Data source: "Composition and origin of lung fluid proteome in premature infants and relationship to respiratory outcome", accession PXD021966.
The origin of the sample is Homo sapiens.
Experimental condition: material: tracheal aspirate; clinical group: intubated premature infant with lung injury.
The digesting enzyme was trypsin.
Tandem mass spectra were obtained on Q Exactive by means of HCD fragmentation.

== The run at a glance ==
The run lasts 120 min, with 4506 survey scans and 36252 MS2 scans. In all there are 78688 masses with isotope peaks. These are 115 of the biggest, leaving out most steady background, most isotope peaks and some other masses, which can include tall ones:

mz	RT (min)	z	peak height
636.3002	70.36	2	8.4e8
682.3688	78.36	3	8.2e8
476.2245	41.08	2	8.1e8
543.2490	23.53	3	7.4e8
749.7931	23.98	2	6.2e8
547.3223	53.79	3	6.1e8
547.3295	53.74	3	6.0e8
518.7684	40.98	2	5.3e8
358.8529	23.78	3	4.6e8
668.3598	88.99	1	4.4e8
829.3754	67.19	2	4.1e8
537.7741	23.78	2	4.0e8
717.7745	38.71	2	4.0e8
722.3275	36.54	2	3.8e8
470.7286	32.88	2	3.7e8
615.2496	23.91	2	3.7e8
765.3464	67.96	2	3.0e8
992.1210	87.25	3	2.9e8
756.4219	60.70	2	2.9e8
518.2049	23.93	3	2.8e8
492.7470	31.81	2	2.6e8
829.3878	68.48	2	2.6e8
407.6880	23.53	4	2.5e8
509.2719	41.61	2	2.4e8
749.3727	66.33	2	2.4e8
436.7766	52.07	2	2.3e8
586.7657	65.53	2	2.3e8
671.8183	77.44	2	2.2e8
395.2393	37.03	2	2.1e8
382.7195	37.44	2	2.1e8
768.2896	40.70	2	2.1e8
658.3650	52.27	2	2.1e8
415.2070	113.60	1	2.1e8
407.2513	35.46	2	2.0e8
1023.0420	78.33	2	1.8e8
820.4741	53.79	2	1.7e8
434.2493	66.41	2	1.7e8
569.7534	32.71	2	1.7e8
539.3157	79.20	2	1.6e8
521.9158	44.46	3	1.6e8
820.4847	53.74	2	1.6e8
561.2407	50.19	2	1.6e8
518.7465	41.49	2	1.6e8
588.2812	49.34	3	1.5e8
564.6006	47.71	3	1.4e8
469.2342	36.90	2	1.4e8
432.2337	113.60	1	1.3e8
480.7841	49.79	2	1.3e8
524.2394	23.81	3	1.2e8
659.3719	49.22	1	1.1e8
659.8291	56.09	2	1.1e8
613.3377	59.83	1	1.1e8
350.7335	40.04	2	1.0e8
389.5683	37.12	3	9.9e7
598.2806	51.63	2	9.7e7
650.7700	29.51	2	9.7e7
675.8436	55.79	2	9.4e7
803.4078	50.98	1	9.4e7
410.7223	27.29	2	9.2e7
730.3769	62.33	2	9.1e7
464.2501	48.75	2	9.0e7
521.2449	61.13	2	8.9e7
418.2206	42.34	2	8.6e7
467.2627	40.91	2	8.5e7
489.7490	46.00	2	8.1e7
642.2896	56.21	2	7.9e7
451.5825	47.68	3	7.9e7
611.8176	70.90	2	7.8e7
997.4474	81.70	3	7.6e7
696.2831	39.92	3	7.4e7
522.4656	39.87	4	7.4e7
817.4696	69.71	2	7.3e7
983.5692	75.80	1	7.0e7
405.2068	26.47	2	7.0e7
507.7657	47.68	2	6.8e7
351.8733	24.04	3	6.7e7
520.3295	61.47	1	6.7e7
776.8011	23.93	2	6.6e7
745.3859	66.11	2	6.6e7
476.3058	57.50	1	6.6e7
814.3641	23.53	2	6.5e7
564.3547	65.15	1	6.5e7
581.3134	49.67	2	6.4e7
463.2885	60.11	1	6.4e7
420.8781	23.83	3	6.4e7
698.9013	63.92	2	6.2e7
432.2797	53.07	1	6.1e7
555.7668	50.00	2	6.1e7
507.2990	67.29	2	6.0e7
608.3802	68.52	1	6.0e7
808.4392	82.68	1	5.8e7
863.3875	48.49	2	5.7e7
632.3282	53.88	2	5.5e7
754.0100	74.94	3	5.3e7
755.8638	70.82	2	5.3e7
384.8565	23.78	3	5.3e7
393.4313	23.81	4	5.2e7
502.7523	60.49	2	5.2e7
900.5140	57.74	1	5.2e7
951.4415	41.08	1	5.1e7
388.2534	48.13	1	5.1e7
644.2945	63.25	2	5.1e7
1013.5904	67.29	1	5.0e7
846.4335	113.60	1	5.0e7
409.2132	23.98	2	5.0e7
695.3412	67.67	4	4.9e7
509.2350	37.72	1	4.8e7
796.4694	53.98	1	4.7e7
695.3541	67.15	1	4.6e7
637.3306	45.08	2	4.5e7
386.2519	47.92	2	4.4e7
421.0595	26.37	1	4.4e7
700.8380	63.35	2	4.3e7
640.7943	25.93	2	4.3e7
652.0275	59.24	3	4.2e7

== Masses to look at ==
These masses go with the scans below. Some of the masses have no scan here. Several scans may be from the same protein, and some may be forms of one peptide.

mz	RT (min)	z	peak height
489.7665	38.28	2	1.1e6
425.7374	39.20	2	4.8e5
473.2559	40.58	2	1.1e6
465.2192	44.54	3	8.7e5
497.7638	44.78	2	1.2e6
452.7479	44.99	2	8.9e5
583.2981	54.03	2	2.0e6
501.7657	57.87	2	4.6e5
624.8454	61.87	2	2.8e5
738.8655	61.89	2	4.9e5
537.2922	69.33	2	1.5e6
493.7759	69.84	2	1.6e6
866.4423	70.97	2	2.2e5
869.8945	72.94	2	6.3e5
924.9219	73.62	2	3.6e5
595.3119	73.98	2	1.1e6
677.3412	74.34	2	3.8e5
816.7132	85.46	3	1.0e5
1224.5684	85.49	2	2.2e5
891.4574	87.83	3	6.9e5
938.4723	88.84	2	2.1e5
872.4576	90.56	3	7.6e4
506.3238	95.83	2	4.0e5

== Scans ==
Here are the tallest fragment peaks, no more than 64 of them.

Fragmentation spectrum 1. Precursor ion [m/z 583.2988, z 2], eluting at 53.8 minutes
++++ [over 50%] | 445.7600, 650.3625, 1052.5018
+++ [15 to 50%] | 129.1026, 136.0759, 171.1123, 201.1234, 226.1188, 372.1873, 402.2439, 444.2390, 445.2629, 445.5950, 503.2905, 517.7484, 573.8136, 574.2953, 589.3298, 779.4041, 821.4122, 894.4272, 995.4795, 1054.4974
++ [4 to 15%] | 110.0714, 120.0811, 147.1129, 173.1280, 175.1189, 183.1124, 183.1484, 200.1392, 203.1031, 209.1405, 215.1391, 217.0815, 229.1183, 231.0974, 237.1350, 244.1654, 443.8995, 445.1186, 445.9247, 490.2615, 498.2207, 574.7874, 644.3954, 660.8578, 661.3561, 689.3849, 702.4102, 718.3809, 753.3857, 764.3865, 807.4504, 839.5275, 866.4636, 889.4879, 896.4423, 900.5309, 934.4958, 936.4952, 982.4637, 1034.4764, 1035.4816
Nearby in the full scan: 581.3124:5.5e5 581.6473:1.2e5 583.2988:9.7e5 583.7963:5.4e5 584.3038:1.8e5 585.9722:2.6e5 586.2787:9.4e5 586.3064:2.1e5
Call: IGTDEFTLNR, probability 0.99
From: Annexin A3 (ANXA3, P12429)
Ion assignments: F immonium = 120.0811; b2 = 171.1123; y1 = 175.1189; internal TL = 215.1391; internal TD = 217.0815; a3 = 244.1654; y3 = 402.2439; b5-18 = 498.2207; y4 = 503.2905; y9-18^2 = 517.7484; p-18^2 = 574.2953; p-17^2 = 574.7874; y5 = 650.3625; y6 = 779.4041; y7 = 894.4272; y8 = 995.4795; y9-17 = 1035.4816; y9 = 1052.5018

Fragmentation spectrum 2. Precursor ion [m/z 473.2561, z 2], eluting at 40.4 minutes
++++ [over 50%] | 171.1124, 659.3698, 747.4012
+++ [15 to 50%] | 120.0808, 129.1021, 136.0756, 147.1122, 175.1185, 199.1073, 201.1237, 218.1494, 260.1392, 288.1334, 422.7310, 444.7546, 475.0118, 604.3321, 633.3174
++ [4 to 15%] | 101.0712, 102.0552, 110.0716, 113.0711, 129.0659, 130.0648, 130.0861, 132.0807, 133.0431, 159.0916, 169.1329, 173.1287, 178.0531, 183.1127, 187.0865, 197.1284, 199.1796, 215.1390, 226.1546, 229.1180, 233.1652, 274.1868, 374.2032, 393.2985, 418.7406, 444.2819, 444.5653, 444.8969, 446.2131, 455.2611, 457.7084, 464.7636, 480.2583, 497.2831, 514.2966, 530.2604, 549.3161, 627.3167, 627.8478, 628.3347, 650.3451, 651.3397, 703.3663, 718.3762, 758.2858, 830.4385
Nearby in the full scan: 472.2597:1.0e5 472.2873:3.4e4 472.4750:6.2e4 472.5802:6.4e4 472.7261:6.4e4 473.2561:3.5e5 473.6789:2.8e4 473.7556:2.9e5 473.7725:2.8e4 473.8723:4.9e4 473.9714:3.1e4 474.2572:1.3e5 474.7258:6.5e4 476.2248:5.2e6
Call: TPPAVFDAK, probability 0.99
From: Annexin A3 (ANXA3, P12429)
Ion assignments: F immonium = 120.0808; y1-18 = 129.1021; y1-17 = 130.0861; y1 = 147.1122; a2 = 171.1124; b2 = 199.1073; y2-17 = 201.1237; y2 = 218.1494; y7^2 = 374.2032; y8^2 = 422.7310; internal PAVFD = 530.2604; y6-17 = 633.3174; y6 = 650.3451; y7 = 747.4012

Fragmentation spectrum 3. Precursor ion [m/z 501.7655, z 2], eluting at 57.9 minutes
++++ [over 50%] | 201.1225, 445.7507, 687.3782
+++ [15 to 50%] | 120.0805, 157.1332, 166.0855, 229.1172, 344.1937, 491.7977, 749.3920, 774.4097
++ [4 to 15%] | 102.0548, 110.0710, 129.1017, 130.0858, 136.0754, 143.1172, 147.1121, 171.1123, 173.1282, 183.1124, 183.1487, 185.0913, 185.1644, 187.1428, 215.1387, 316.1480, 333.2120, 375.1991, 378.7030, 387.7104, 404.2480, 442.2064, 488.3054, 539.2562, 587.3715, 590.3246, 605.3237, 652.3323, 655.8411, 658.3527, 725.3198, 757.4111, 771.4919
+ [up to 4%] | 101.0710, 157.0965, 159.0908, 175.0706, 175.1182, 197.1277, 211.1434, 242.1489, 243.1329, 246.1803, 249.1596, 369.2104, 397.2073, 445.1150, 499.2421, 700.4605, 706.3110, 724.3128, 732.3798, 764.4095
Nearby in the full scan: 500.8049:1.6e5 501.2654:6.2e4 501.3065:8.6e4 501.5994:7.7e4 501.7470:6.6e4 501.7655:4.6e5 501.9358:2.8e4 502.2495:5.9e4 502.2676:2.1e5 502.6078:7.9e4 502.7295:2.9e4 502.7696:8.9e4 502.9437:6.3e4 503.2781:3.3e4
Call: DLSPWASVK, probability 0.99
From: Lactoperoxidase (LPO, P22079)
Ion assignments: y1-18 = 129.1017; y1-17 = 130.0858; y1 = 147.1121; internal SP-28 = 157.0965; W immonium = 159.0908; internal SP = 185.0913; a2 = 201.1225; b2 = 229.1172; y2 = 246.1803; b3 = 316.1480; y3 = 333.2120; y6^2 = 344.1937; y7-18^2 = 378.7030; y7^2 = 387.7104; y4 = 404.2480; internal SPWA = 442.2064; y5 = 590.3246; y6 = 687.3782; y7 = 774.4097

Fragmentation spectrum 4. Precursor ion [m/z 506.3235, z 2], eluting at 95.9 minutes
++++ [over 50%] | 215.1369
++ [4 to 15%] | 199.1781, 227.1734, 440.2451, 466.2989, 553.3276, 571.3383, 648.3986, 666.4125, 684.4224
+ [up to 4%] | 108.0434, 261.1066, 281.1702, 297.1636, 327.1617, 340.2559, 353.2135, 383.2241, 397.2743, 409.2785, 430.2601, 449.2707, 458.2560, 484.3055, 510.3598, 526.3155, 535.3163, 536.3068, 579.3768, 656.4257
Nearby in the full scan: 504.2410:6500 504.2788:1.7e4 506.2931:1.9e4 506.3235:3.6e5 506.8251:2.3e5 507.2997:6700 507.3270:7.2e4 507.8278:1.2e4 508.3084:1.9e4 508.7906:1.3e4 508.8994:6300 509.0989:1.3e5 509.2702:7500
Call: LLLSSLGIPV, probability 0.50
From: Secretoglobin family 3A member 1 (SCGB3A1, Q96QR1), if the peptide is right
Ion assignments: a2 = 199.1781; y2 = 215.1369; b2 = 227.1734; b3 = 340.2559; b4-18 = 409.2785; b7-18 = 666.4125; b7 = 684.4224

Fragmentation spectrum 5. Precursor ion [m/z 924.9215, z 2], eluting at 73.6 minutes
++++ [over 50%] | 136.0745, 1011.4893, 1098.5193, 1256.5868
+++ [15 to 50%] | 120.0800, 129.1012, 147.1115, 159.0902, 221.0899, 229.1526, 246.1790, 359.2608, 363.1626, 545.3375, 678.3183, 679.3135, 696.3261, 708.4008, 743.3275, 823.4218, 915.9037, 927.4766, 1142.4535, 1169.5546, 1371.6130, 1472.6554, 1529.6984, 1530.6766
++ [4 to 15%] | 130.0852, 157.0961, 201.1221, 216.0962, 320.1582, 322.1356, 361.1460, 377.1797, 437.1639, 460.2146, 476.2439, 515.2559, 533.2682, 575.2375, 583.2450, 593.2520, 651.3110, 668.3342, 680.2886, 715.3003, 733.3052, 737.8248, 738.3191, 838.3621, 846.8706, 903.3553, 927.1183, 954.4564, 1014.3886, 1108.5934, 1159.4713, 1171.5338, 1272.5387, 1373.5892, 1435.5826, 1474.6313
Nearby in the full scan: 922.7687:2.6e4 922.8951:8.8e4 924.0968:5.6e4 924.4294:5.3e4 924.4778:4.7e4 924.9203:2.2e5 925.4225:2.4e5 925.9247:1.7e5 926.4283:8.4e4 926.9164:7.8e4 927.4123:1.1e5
Call: VGYGTDSASGMDYWIVK, probability 0.99
From: Dipeptidyl peptidase 1 (CTSC, P53634)
Ion assignments: a2 = 129.1012; y1-17 = 130.0852; Y immonium = 136.0745; y1 = 147.1115; b2 = 157.0961; W immonium = 159.0902; internal ASG = 216.0962; internal GY = 221.0899; y2-17 = 229.1526; y2 = 246.1790; b3 = 320.1582; internal YGT = 322.1356; y3 = 359.2608; b4 = 377.1797; internal YGTD = 437.1639; b5-18 = 460.2146; y4 = 545.3375; b6-18 = 575.2375; b6 = 593.2520; b7 = 680.2886; y5 = 708.4008; b8-18 = 733.3052; y6 = 823.4218; b9 = 838.3621; y15^2 = 846.8706; p-18^2 = 915.9037; y7 = 954.4564; y8 = 1011.4893; y9 = 1098.5193; y10 = 1169.5546; y11 = 1256.5868; y12 = 1371.6130; y13 = 1472.6554; y14 = 1529.6984

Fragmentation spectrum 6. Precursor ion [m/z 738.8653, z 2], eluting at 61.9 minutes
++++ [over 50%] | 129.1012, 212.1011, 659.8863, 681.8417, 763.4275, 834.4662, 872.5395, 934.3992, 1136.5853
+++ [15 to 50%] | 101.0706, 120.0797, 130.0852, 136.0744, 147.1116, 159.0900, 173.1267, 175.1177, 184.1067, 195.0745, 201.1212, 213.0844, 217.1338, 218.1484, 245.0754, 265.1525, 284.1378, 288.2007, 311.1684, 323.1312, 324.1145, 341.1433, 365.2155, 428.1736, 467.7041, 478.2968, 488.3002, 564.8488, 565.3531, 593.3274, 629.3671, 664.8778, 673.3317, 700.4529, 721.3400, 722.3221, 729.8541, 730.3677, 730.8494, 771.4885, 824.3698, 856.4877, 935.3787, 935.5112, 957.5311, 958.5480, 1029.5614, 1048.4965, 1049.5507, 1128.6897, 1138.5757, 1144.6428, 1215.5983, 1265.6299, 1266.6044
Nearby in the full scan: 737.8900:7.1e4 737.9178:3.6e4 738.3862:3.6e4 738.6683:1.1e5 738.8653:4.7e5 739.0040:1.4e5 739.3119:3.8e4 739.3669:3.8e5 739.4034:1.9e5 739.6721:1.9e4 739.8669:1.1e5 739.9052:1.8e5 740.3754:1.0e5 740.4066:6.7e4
Call: NPESNTAGLDIFAK, probability 0.99
From: Chloride intracellular channel protein 1 (CLIC1, O00299)
Ion assignments: F immonium = 120.0797; y1-18 = 129.1012; y1-17 = 130.0852; y1 = 147.1116; a2 = 184.1067; b2-17 = 195.0745; y2-17 = 201.1212; b2 = 212.1011; y2 = 218.1484; b3-18 = 323.1312; b3-17 = 324.1145; b3 = 341.1433; y3 = 365.2155; b4 = 428.1736; y4 = 478.2968; y5 = 593.3274; y13-17^2 = 673.3317; y13^2 = 681.8417; p-18^2 = 729.8541; y7 = 763.4275; y8 = 834.4662; y9 = 935.5112; y10 = 1049.5507; y11 = 1136.5853; y12 = 1265.6299

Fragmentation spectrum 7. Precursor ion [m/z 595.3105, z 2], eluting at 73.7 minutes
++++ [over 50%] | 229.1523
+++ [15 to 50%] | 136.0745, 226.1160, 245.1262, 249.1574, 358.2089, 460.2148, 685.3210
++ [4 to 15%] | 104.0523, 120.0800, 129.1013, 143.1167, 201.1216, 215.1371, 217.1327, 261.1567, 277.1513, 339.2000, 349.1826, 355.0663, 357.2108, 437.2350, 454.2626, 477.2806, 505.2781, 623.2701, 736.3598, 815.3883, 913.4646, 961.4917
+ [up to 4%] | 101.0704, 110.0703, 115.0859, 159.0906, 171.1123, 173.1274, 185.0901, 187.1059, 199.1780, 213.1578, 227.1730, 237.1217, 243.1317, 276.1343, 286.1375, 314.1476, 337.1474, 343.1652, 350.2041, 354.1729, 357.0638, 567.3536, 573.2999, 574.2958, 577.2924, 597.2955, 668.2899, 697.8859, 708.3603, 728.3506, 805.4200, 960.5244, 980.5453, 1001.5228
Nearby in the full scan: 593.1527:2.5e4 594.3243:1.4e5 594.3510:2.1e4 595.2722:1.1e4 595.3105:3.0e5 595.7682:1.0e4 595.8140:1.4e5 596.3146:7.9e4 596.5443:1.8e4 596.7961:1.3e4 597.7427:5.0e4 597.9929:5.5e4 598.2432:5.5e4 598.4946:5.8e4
Call: LSVC[Carbamidomethyl]LSATPGGK, probability 0.45
From: Adenylate cyclase type 2 (ADCY2, Q08462), if the peptide is right
Ion assignments: y1-18 = 129.1013; a2 = 173.1274; y2-17 = 187.1059; b2 = 201.1216; y3 = 261.1567; y4 = 358.2089; b4 = 460.2148; b5 = 573.2999

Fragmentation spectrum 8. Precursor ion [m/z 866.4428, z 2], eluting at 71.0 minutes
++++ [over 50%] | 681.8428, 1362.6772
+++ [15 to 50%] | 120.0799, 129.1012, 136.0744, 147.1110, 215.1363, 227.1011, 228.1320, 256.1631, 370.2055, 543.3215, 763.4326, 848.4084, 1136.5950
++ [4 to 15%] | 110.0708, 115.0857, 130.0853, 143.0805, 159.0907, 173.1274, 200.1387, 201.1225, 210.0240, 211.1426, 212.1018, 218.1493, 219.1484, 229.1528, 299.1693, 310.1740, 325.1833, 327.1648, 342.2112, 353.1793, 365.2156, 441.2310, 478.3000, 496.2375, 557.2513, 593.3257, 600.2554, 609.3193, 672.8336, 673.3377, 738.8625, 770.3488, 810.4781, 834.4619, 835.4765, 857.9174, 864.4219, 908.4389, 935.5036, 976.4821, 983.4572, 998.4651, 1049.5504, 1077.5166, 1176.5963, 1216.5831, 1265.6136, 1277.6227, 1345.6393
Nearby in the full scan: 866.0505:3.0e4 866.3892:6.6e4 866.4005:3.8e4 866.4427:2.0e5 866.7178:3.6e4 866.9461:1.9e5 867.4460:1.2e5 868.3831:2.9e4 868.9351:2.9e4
Compared with scan 6, the neutral mass is about 255.15 Da heavier. Shared peaks include scan 6's y5, y7, y8, y9, y10, y11, y12 and y13^2.
Call: AALNPESNTAGLDIFAK, probability 0.99
From: Chloride intracellular channel protein 1 (CLIC1, O00299)
Ion assignments: a2 = 115.0857; F immonium = 120.0799; y1-18 = 129.1012; y1-17 = 130.0853; b2 = 143.0805; y1 = 147.1110; y2-18 = 200.1387; y2-17 = 201.1225; internal NP = 212.1018; y2 = 218.1493; internal PE = 227.1011; internal LN = 228.1320; b3 = 256.1631; internal ALN = 299.1693; internal LNP = 325.1833; a4 = 342.2112; b4-17 = 353.1793; y3 = 365.2156; b4 = 370.2055; y4 = 478.3000; y5 = 593.3257; internal PESNTA = 600.2554; y13-18^2 = 672.8336; y13-17^2 = 673.3377; y13^2 = 681.8428; y14^2 = 738.8625; y7 = 763.4326; y8 = 834.4619; p-17^2 = 857.9174; y9 = 935.5036; y10 = 1049.5504; y11 = 1136.5950; y12 = 1265.6136; y13-17 = 1345.6393; y13 = 1362.6772

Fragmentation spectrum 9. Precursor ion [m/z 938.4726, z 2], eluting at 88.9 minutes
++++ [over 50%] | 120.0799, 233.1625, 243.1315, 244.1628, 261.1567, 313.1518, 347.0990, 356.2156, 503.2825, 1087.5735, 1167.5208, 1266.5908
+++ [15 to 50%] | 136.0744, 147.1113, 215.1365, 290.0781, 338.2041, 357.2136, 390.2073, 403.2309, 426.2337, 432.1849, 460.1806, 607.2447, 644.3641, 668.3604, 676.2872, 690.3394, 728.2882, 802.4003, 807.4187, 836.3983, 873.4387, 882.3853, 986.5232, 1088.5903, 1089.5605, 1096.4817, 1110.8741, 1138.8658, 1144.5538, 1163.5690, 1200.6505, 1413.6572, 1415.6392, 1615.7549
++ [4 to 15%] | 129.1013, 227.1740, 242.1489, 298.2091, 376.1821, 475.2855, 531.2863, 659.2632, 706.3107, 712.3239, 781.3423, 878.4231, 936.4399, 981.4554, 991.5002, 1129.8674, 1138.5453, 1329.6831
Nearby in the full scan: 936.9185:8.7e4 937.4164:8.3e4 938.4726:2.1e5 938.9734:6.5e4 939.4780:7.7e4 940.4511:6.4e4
Call: FLDGNELTLADCNLLPK, probability 0.99
From: Chloride intracellular channel protein 1 (CLIC1, O00299)
Ion assignments: F immonium = 120.0799; y1-18 = 129.1013; y1 = 147.1113; a2 = 233.1625; y2 = 244.1628; b2 = 261.1567; internal ADC = 290.0781; b3 = 376.1821; b6-17 = 659.2632; b6 = 676.2872; y7 = 802.4003; y8 = 873.4387; y9 = 986.5232; y10 = 1087.5735; y11 = 1200.6505; y12 = 1329.6831; b15-17 = 1615.7549

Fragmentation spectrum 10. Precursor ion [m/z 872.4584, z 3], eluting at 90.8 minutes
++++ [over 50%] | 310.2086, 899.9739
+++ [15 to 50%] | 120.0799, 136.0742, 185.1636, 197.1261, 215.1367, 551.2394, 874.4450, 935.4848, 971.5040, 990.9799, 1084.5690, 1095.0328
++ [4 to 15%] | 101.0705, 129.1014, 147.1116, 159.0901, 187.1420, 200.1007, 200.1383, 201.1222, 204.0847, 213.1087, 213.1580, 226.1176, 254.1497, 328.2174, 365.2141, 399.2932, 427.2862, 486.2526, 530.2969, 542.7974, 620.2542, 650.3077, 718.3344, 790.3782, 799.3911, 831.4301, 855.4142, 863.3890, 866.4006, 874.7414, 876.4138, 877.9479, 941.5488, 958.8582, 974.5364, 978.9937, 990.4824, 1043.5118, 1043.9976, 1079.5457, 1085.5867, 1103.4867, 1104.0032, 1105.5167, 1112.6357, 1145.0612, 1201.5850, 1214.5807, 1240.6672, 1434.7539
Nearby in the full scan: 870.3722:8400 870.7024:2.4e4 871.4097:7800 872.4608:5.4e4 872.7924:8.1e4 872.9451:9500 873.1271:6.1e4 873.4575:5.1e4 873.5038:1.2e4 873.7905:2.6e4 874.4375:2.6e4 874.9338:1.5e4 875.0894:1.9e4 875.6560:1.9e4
Call: LTLVCESAPGPITMDLTGDLEALKK, probability 0.90
From: Rho GDP-dissociation inhibitor 2 (ARHGDIB, P52566)
Ion assignments: y1-18 = 129.1014; y1 = 147.1116; internal LV-28 = 185.1636; a2 = 187.1420; b2-18 = 197.1261; internal LV = 213.1580; b2 = 215.1367; internal APG = 226.1176; b3-18 = 310.2086; b3 = 328.2174; internal PGPI = 365.2141; a4 = 399.2932; b4 = 427.2862; b5 = 530.2969; b8-18 = 799.3911; y17^2 = 899.9739; y18^2 = 935.4848; y9 = 974.5364; y19^2 = 978.9937; y20^2 = 1043.5118; y21^2 = 1095.0328; y13 = 1434.7539

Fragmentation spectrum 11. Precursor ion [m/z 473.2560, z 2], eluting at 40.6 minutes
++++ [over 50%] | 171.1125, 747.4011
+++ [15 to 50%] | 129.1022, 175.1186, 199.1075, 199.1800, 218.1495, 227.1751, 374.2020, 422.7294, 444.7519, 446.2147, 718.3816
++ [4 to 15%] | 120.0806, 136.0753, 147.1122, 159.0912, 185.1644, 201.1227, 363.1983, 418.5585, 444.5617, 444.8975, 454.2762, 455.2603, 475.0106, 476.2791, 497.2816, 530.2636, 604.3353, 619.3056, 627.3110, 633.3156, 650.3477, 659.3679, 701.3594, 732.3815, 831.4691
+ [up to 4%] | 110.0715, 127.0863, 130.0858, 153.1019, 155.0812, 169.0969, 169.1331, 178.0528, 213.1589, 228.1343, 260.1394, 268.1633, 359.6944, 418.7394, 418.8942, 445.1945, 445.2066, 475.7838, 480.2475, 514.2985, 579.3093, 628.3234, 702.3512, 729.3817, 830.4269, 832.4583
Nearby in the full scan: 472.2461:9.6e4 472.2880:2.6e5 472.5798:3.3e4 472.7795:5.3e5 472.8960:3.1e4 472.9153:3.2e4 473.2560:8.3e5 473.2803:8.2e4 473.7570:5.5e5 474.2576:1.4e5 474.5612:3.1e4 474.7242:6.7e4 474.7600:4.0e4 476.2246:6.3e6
Same precursor as scan 2 and at about the same time. The peaks in common include that scan's b2, y1, y2, y6, y7, y7^2 and y8^2.
Call: TPPAVFDAK, probability 0.99
From: Annexin A3 (ANXA3, P12429)
Ion assignments: F immonium = 120.0806; y1-18 = 129.1022; y1-17 = 130.0858; y1 = 147.1122; internal PA = 169.0969; a2 = 171.1125; b2 = 199.1075; y2-17 = 201.1227; y2 = 218.1495; a3 = 268.1633; y7^2 = 374.2020; y8^2 = 422.7294; y4 = 480.2475; y5 = 579.3093; internal PPAVFD = 627.3110; y6-17 = 633.3156; y6 = 650.3477; y7-18 = 729.3817; y7 = 747.4011

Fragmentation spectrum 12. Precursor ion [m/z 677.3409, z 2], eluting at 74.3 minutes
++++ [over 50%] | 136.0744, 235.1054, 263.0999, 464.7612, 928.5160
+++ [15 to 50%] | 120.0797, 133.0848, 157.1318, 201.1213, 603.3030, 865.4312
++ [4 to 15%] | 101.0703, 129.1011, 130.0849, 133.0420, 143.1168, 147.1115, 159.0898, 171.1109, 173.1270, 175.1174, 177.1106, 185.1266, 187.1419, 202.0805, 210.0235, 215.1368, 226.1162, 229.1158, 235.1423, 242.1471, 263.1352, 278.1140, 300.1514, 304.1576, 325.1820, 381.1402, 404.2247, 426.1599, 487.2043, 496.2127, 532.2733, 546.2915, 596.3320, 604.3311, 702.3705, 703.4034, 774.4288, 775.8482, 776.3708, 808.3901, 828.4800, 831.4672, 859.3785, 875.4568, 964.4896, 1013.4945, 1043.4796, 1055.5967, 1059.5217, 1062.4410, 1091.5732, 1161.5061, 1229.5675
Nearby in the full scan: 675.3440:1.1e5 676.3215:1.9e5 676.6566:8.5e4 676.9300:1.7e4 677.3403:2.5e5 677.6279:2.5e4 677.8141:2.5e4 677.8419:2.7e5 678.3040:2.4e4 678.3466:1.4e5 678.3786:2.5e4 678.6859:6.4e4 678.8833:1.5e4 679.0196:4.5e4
Call: DFYPGAVTVAWK, probability 0.99
From: Immunoglobulin lambda-1 light chain (P0DOX8) (or a close relative)
Ion assignments: F immonium = 120.0797; y1-18 = 129.1011; y1-17 = 130.0849; Y immonium = 136.0744; internal AV-28 = 143.1168; y1 = 147.1115; W immonium = 159.0898; internal AV = 171.1109; internal VT-28 = 173.1270; internal VT = 201.1213; internal PGA = 226.1162; a2 = 235.1054; b2 = 263.0999; internal PGAV = 325.1820; y3 = 404.2247; b3 = 426.1599; y9^2 = 464.7612; y10^2 = 546.2915; y6 = 703.4034; y8 = 831.4672; y9 = 928.5160; y10 = 1091.5732

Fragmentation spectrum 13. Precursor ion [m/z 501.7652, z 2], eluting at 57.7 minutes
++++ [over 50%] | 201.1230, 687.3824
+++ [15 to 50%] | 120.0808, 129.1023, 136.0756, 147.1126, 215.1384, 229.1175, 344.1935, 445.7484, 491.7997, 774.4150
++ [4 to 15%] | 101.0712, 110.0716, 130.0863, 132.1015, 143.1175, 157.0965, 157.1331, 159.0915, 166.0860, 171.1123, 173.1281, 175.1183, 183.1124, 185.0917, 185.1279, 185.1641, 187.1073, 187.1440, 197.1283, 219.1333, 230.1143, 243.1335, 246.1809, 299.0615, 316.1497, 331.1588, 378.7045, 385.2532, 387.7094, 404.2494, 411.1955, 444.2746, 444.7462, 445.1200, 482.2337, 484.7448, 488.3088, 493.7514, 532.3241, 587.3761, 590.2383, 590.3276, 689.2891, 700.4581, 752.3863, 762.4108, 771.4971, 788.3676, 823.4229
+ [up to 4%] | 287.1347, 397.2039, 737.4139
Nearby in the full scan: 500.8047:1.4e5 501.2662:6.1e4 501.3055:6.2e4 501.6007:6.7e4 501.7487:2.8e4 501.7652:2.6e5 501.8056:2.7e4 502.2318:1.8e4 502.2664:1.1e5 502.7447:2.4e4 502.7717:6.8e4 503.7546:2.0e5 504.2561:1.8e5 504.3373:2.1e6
The same precursor as scan 3 and at about the same time. The peaks in common include scan 3's y1, y2, y4, y5, y6, y6^2, y7 and y7^2.
Call: DLSPWASVK, probability 0.99
From: Lactoperoxidase (LPO, P22079)
Ion assignments: y1-18 = 129.1023; y1-17 = 130.0863; y1 = 147.1126; internal SP-28 = 157.0965; W immonium = 159.0915; internal SP = 185.0917; internal SV = 187.1073; a2 = 201.1230; b2 = 229.1175; y2 = 246.1809; b3 = 316.1497; y6^2 = 344.1935; y7-18^2 = 378.7045; y7^2 = 387.7094; y4 = 404.2494; y5 = 590.3276; y6 = 687.3824; y7 = 774.4150

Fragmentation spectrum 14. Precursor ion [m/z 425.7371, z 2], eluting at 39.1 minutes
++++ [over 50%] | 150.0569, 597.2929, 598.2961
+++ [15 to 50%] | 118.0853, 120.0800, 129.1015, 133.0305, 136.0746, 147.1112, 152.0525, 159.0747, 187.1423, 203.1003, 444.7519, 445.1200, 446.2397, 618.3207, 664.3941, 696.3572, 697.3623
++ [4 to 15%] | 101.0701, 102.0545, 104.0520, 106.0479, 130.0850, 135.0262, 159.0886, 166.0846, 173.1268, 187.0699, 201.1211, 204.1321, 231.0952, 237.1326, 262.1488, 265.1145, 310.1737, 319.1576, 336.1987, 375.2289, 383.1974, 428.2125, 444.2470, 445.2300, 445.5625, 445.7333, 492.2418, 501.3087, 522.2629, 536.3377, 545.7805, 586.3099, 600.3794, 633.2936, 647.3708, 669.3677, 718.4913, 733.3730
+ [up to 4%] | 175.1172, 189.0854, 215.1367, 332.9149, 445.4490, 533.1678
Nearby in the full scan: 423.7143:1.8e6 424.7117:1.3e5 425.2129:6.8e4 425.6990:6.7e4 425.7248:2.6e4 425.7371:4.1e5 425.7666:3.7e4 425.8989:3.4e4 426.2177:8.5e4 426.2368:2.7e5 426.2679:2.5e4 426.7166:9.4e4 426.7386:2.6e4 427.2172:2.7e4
Call: DAQILYK, probability 0.80
From: Annexin A3 (ANXA3, P12429), if the peptide is right
Ion assignments: Q immonium = 101.0701; y1-18 = 129.1015; y1-17 = 130.0850; Y immonium = 136.0746; y1 = 147.1112; a2 = 159.0747; b2 = 187.0699; y2 = 310.1737; b4 = 428.2125; y4 = 536.3377; y5-17 = 647.3708; y5 = 664.3941

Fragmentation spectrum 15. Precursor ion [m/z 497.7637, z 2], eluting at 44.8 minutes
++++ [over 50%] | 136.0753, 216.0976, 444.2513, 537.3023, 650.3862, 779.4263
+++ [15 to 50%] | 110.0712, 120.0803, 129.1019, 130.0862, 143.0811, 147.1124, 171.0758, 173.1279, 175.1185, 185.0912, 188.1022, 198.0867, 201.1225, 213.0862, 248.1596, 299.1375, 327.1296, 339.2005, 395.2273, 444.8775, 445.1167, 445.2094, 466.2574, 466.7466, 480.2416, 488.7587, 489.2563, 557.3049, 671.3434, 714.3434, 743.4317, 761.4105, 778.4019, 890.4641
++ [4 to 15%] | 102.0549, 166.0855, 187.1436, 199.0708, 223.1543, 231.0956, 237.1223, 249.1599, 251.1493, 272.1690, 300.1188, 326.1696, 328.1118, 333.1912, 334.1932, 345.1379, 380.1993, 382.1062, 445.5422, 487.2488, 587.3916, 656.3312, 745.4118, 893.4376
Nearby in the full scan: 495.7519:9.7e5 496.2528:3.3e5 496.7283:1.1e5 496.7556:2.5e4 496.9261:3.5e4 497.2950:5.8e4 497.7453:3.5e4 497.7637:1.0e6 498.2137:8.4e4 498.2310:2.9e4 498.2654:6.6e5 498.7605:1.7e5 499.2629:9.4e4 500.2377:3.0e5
Call: NTELAAFTK, probability 0.99
From: Protein S100-A11 (S100A11, P31949)
Ion assignments: E immonium = 102.0549; F immonium = 120.0803; y1-18 = 129.1019; y1-17 = 130.0862; internal AA = 143.0811; y1 = 147.1124; a2 = 188.1022; b2-18 = 198.0867; b2-17 = 199.0708; internal TE-18 = 213.0862; b2 = 216.0976; internal TE = 231.0956; y2 = 248.1596; b3-18 = 327.1296; b3-17 = 328.1118; b3 = 345.1379; y3 = 395.2273; y4 = 466.2574; p-18^2 = 488.7587; p-17^2 = 489.2563; y5 = 537.3023; y6 = 650.3862; y7-18 = 761.4105; y7 = 779.4263

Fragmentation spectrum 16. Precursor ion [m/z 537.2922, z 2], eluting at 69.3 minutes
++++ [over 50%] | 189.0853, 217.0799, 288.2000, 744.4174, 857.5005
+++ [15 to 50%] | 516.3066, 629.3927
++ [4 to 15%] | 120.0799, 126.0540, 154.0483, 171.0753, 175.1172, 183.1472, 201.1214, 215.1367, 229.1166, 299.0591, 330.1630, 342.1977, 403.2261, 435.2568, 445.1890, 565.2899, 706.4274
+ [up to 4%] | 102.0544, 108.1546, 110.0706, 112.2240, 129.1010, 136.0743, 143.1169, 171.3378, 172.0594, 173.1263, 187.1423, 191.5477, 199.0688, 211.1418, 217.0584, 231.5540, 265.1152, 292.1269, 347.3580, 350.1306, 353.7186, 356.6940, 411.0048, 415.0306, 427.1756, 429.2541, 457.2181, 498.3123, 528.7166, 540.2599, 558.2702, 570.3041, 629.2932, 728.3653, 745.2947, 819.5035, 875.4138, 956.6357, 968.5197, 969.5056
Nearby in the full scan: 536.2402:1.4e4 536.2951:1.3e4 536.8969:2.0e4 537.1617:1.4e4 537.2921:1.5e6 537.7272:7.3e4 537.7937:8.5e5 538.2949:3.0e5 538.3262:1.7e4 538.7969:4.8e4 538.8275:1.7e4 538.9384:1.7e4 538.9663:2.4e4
Call: SEIDLLDIR, probability 0.99
From: Annexin A3 (ANXA3, P12429)
Ion assignments: E immonium = 102.0544; y1 = 175.1172; a2 = 189.0853; b2-18 = 199.0688; internal ID-28 = 201.1214; b2 = 217.0799; internal ID = 229.1166; y2 = 288.2000; b3 = 330.1630; internal IDL = 342.1977; y3 = 403.2261; b4-18 = 427.1756; y7^2 = 429.2541; b4 = 445.1890; y4 = 516.3066; b5-18 = 540.2599; b5 = 558.2702; y5 = 629.3927; y6 = 744.4174; y7 = 857.5005

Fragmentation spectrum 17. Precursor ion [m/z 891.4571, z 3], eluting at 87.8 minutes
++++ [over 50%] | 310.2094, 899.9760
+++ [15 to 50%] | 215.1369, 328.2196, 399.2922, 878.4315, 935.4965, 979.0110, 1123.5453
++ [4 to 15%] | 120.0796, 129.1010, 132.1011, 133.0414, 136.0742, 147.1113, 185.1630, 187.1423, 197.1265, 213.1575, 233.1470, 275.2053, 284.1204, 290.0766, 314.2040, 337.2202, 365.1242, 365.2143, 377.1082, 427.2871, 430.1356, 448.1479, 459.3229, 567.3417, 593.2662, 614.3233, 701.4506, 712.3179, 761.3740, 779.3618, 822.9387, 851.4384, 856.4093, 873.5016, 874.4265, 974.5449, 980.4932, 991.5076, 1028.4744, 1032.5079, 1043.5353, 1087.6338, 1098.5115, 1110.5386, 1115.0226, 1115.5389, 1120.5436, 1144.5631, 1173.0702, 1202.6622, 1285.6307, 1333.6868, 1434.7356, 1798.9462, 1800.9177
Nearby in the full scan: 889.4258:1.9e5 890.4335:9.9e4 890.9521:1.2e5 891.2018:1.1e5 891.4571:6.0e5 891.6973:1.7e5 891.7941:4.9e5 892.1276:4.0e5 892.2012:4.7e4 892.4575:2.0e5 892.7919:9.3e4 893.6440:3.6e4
Compared with scan 10, this peptide measures about 57.00 Da heavier. Recurring here: that scan's b4, y1, y9, y13, y17^2, y18^2, y19^2 and y20^2. Moved by the same mass, divided by the ion's charge: that scan's y21^2 to 1123.5453.
Call: LTLVC[Carbamidomethyl]ESAPGPITMDLTGDLEALKK, probability 0.99
From: Rho GDP-dissociation inhibitor 2 (ARHGDIB, P52566)
Ion assignments: y1-18 = 129.1010; C(cam) immonium = 133.0414; y1 = 147.1113; internal LV-28 = 185.1630; a2 = 187.1423; b2-18 = 197.1265; internal LV = 213.1575; b2 = 215.1369; y2 = 275.2053; internal C[Carbamidomethyl]E = 290.0766; b3-18 = 310.2094; internal TLV = 314.2040; b3 = 328.2196; internal PGPI = 365.2143; internal C[Carbamidomethyl]ES = 377.1082; a4 = 399.2922; b4 = 427.2871; internal C[Carbamidomethyl]ESA = 448.1479; y4 = 459.3229; y6 = 701.4506; y15^2 = 822.9387; b8-18 = 856.4093; y8 = 873.5016; b8 = 874.4265; y17^2 = 899.9760; y18^2 = 935.4965; y9 = 974.5449; y19^2 = 979.0110; y20^2 = 1043.5353; y10 = 1087.6338; y21-17^2 = 1115.0226; y21^2 = 1123.5453; y22^2 = 1173.0702; y11 = 1202.6622; y12 = 1333.6868; y13 = 1434.7356; y17 = 1798.9462

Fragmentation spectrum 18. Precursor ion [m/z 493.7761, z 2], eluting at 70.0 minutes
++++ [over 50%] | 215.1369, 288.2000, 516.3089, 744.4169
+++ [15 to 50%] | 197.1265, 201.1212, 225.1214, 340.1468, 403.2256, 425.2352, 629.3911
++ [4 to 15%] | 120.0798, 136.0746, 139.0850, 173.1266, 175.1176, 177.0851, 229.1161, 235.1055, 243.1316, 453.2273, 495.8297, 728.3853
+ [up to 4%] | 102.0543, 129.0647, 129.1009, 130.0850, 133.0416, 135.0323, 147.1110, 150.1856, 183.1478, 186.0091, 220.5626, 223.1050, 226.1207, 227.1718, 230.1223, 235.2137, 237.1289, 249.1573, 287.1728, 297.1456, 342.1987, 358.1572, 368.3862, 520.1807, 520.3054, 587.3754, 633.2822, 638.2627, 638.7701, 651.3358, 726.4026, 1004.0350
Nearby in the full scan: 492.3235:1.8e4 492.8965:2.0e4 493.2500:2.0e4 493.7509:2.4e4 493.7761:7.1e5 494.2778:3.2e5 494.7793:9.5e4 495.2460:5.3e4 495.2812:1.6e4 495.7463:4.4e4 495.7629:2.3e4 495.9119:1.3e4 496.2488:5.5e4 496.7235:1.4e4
Relative to scan 16, the neutral mass is about 87.03 Da lighter. Shared peaks include that scan's y1, y2, y3, y4, y5 and y6. Shifted by that mass: that scan's b3 to 243.1316 (b2 here), b4 to 358.1572 (b3 here).
Call: EIDLLDIR, probability 0.99
From: Annexin A3 (ANXA3, P12429)
Ion assignments: a1 = 102.0543; y1 = 175.1176; internal ID-28 = 201.1212; a2 = 215.1369; b2-18 = 225.1214; internal LL = 227.1718; internal ID = 229.1161; b2 = 243.1316; y2 = 288.2000; b3-18 = 340.1468; internal IDL = 342.1987; b3 = 358.1572; y3 = 403.2256; b4-18 = 453.2273; y4 = 516.3089; y5 = 629.3911; y6-18 = 726.4026; y6 = 744.4169

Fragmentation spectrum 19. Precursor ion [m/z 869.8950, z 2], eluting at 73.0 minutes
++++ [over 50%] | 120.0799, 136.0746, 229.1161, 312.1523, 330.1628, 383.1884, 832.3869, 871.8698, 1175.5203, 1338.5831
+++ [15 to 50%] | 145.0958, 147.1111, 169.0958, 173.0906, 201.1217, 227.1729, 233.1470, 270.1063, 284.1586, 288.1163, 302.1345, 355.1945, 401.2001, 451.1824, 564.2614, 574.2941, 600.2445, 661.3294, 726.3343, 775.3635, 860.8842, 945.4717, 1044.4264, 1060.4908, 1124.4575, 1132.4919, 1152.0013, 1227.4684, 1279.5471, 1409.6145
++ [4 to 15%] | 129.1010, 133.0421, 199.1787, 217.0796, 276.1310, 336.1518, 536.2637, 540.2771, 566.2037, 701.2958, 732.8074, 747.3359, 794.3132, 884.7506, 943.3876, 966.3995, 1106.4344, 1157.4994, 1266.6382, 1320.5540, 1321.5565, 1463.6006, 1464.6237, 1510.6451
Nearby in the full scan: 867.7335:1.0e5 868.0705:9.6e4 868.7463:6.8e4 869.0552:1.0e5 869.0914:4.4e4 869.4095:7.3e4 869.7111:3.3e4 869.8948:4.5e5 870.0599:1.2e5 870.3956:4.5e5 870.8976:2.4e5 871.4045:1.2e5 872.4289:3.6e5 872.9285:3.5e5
Call: LDTAYDDLGNSGHFTI, probability 0.99
From: Dipeptidyl peptidase 1 (CTSC, P53634)
Ion assignments: F immonium = 120.0799; Y immonium = 136.0746; internal TA-28 = 145.0958; internal TA = 173.0906; a2 = 201.1217; internal DT = 217.0796; b2 = 229.1161; y2 = 233.1470; internal DTA-18 = 270.1063; internal DTA = 288.1163; b3-18 = 312.1523; b3 = 330.1628; internal TAY = 336.1518; b4-18 = 383.1884; b4 = 401.2001; a5 = 536.2637; b5 = 564.2614; y5 = 574.2941; y6 = 661.3294; y7 = 775.3635; b7 = 794.3132; y8 = 832.3869; p-18^2 = 860.8842; y9 = 945.4717; y10 = 1060.4908; y11-18 = 1157.4994; y11 = 1175.5203; y12-17 = 1321.5565; y12 = 1338.5831; y13 = 1409.6145

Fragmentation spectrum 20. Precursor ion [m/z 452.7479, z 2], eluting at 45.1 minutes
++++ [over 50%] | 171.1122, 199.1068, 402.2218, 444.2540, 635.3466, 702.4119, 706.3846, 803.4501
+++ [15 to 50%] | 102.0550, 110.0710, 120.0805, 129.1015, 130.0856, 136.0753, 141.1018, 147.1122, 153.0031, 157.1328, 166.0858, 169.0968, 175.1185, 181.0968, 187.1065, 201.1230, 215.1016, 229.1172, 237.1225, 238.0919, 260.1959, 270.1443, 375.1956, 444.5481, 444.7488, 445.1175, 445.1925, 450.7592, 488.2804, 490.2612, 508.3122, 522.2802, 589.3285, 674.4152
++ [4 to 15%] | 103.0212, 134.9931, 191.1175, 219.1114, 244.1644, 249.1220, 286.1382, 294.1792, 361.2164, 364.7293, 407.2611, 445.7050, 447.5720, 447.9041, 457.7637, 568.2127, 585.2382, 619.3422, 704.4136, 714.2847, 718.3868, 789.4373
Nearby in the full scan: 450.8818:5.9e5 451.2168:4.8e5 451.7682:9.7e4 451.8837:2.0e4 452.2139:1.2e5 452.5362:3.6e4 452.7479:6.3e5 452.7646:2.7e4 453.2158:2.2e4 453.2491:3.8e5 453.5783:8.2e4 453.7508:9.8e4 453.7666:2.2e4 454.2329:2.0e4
Call: TPAFLAER, probability 0.99
From: Annexin A3 (ANXA3, P12429)
Ion assignments: E immonium = 102.0550; F immonium = 120.0805; a2 = 171.1122; y1 = 175.1185; b2-18 = 181.0968; b2 = 199.1068; b3 = 270.1443; y3 = 375.1956; y7^2 = 402.2218; y4 = 488.2804; y5 = 635.3466; y6 = 706.3846

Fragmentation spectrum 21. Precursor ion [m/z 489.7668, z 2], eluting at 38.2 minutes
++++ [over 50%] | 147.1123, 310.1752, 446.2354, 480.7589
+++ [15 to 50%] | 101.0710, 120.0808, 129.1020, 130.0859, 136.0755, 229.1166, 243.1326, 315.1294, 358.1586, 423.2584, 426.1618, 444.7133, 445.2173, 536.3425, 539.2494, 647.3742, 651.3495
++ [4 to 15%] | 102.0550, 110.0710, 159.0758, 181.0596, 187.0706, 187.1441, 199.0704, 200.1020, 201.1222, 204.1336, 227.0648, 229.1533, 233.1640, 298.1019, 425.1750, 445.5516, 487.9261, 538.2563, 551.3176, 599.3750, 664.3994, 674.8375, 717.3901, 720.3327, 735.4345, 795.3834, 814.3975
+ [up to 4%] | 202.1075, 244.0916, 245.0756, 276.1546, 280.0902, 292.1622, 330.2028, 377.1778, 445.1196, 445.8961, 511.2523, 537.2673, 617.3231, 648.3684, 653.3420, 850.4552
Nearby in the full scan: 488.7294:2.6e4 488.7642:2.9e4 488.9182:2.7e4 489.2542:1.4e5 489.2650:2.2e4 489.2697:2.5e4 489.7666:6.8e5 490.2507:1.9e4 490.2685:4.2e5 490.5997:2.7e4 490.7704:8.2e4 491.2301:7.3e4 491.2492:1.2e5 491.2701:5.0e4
Call: QDAQILYK, probability 0.99
From: Annexin A3 (ANXA3, P12429)
Ion assignments: a1 = 101.0710; y1-18 = 129.1020; y1-17 = 130.0859; Y immonium = 136.0755; y1 = 147.1123; internal DA-28 = 159.0758; internal DA = 187.0706; internal AQ = 200.1020; b2-17 = 227.0648; b2 = 244.0916; y2-18 = 292.1622; b3-17 = 298.1019; y2 = 310.1752; b3 = 315.1294; y3 = 423.2584; b4-18 = 425.1750; b4-17 = 426.1618; p-18^2 = 480.7589; y4 = 536.3425; b5-18 = 538.2563; b5-17 = 539.2494; y5-17 = 647.3742; b6-18 = 651.3495; y5 = 664.3994; y6 = 735.4345; y7 = 850.4552

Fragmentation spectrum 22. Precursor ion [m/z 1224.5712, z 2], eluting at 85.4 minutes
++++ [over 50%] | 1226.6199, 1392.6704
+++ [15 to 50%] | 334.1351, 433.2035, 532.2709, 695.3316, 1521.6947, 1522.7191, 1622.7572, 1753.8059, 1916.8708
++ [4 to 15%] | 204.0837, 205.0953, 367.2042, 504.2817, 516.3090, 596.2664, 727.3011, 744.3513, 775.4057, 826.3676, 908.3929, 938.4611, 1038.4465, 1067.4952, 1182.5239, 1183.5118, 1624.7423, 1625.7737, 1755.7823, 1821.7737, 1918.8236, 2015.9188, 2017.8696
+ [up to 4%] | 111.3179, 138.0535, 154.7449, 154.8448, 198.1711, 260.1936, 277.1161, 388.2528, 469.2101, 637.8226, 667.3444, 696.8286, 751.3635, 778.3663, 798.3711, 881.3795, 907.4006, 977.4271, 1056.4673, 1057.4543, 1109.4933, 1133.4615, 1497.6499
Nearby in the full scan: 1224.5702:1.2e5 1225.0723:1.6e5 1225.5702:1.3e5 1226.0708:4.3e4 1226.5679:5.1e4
Call: GFEVVYMTEPIDEYC[Carbamidomethyl]VQQLK, probability 0.99
From: Heat shock protein HSP 90-beta (HSP90AB1, P08238) (or a close relative)
Ion assignments: b2 = 205.0953; y2 = 260.1936; internal FE = 277.1161; b3 = 334.1351; y3 = 388.2528; b4 = 433.2035; y4 = 516.3090; b5 = 532.2709; b6 = 695.3316; y11^2 = 696.8286; y6 = 775.4057; b7 = 826.3676; y7 = 938.4611; b9-18 = 1038.4465; b9 = 1056.4673; y8 = 1067.4952; y9 = 1182.5239; y11 = 1392.6704; y12 = 1521.6947; y13 = 1622.7572; y14 = 1753.8059; y15 = 1916.8708; y16 = 2015.9188

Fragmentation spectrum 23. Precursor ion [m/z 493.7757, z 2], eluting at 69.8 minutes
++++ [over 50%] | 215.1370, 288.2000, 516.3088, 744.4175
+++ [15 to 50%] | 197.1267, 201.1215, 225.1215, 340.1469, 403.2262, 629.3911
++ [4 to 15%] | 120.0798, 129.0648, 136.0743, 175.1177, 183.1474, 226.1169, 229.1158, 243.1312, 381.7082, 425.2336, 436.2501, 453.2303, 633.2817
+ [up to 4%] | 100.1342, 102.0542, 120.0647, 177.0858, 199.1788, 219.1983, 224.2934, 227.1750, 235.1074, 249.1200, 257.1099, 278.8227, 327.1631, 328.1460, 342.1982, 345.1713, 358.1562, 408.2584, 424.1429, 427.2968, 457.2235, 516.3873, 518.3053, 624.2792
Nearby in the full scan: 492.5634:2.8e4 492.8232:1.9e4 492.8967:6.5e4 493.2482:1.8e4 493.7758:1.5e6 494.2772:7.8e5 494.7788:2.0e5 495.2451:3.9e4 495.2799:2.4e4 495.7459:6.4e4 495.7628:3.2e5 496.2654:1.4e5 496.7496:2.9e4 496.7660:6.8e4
Same precursor as scan 18 and at about the same time. Shared peaks include that scan's b2, b3, y1, y2, y3, y4, y5 and y6.
Call: EIDLLDIR, probability 0.99
From: Annexin A3 (ANXA3, P12429)
Ion assignments: a1 = 102.0542; y1 = 175.1177; internal LL-28 = 199.1788; internal ID-28 = 201.1215; a2 = 215.1370; b2-18 = 225.1215; internal LL = 227.1750; internal ID = 229.1158; b2 = 243.1312; y2 = 288.2000; b3-18 = 340.1469; internal IDL = 342.1982; b3 = 358.1562; y3 = 403.2262; b4-18 = 453.2303; internal DLLD = 457.2235; y4 = 516.3088; y5 = 629.3911; y6 = 744.4175

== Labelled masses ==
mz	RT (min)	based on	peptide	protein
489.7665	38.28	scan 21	QDAQILYK	ANXA3
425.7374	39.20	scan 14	DAQILYK (uncertain)	ANXA3, if the peptide is right
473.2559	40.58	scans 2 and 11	TPPAVFDAK	ANXA3
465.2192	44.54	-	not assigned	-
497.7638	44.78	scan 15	NTELAAFTK	S100A11
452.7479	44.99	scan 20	TPAFLAER	ANXA3
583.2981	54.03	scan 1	IGTDEFTLNR	ANXA3
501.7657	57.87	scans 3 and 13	DLSPWASVK	LPO
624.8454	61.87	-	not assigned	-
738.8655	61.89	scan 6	NPESNTAGLDIFAK	CLIC1
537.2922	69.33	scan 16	SEIDLLDIR	ANXA3
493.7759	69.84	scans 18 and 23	EIDLLDIR	ANXA3
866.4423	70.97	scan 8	AALNPESNTAGLDIFAK	CLIC1
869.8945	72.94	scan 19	LDTAYDDLGNSGHFTI	CTSC
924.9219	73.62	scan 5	VGYGTDSASGMDYWIVK	CTSC
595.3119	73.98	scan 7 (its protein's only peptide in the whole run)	LSVC[Carbamidomethyl]LSATPGGK (only a guess)	ADCY2, if the peptide is right (rests on one peptide)
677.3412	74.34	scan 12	DFYPGAVTVAWK	Immunoglobulin lambda-1 light chain (P0DOX8) (or a close relative)
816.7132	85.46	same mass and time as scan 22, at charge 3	GFEVVYMTEPIDEYC[Carbamidomethyl]VQQLK	HSP90AB1 (or a close relative)
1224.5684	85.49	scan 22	GFEVVYMTEPIDEYC[Carbamidomethyl]VQQLK	HSP90AB1 (or a close relative)
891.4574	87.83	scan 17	LTLVC[Carbamidomethyl]ESAPGPITMDLTGDLEALKK	ARHGDIB
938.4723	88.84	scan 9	FLDGNELTLADCNLLPK	CLIC1
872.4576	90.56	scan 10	LTLVCESAPGPITMDLTGDLEALKK	ARHGDIB
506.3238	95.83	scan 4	LLLSSLGIPV (only a guess)	SCGB3A1, if the peptide is right

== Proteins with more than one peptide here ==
- Scans 1, 2, 11, 16, 18, 20, 21 and 23: 6 peptides of Annexin A3 (ANXA3, P12429). These scans cover residues 89-97, 177-184, 250-257, 265-274 and 280-288 of its 323 residues. Scan 14 may belong here too.
- Scans 5 and 19: 2 peptides of Dipeptidyl peptidase 1 (CTSC, P53634). These scans cover residues 71-86 and 410-426 of its 463 residues.
- Scans 6, 8 and 9: 3 peptides of Chloride intracellular channel protein 1 (CLIC1, O00299). These scans cover residues 97-113 and 167-183 of its 241 residues.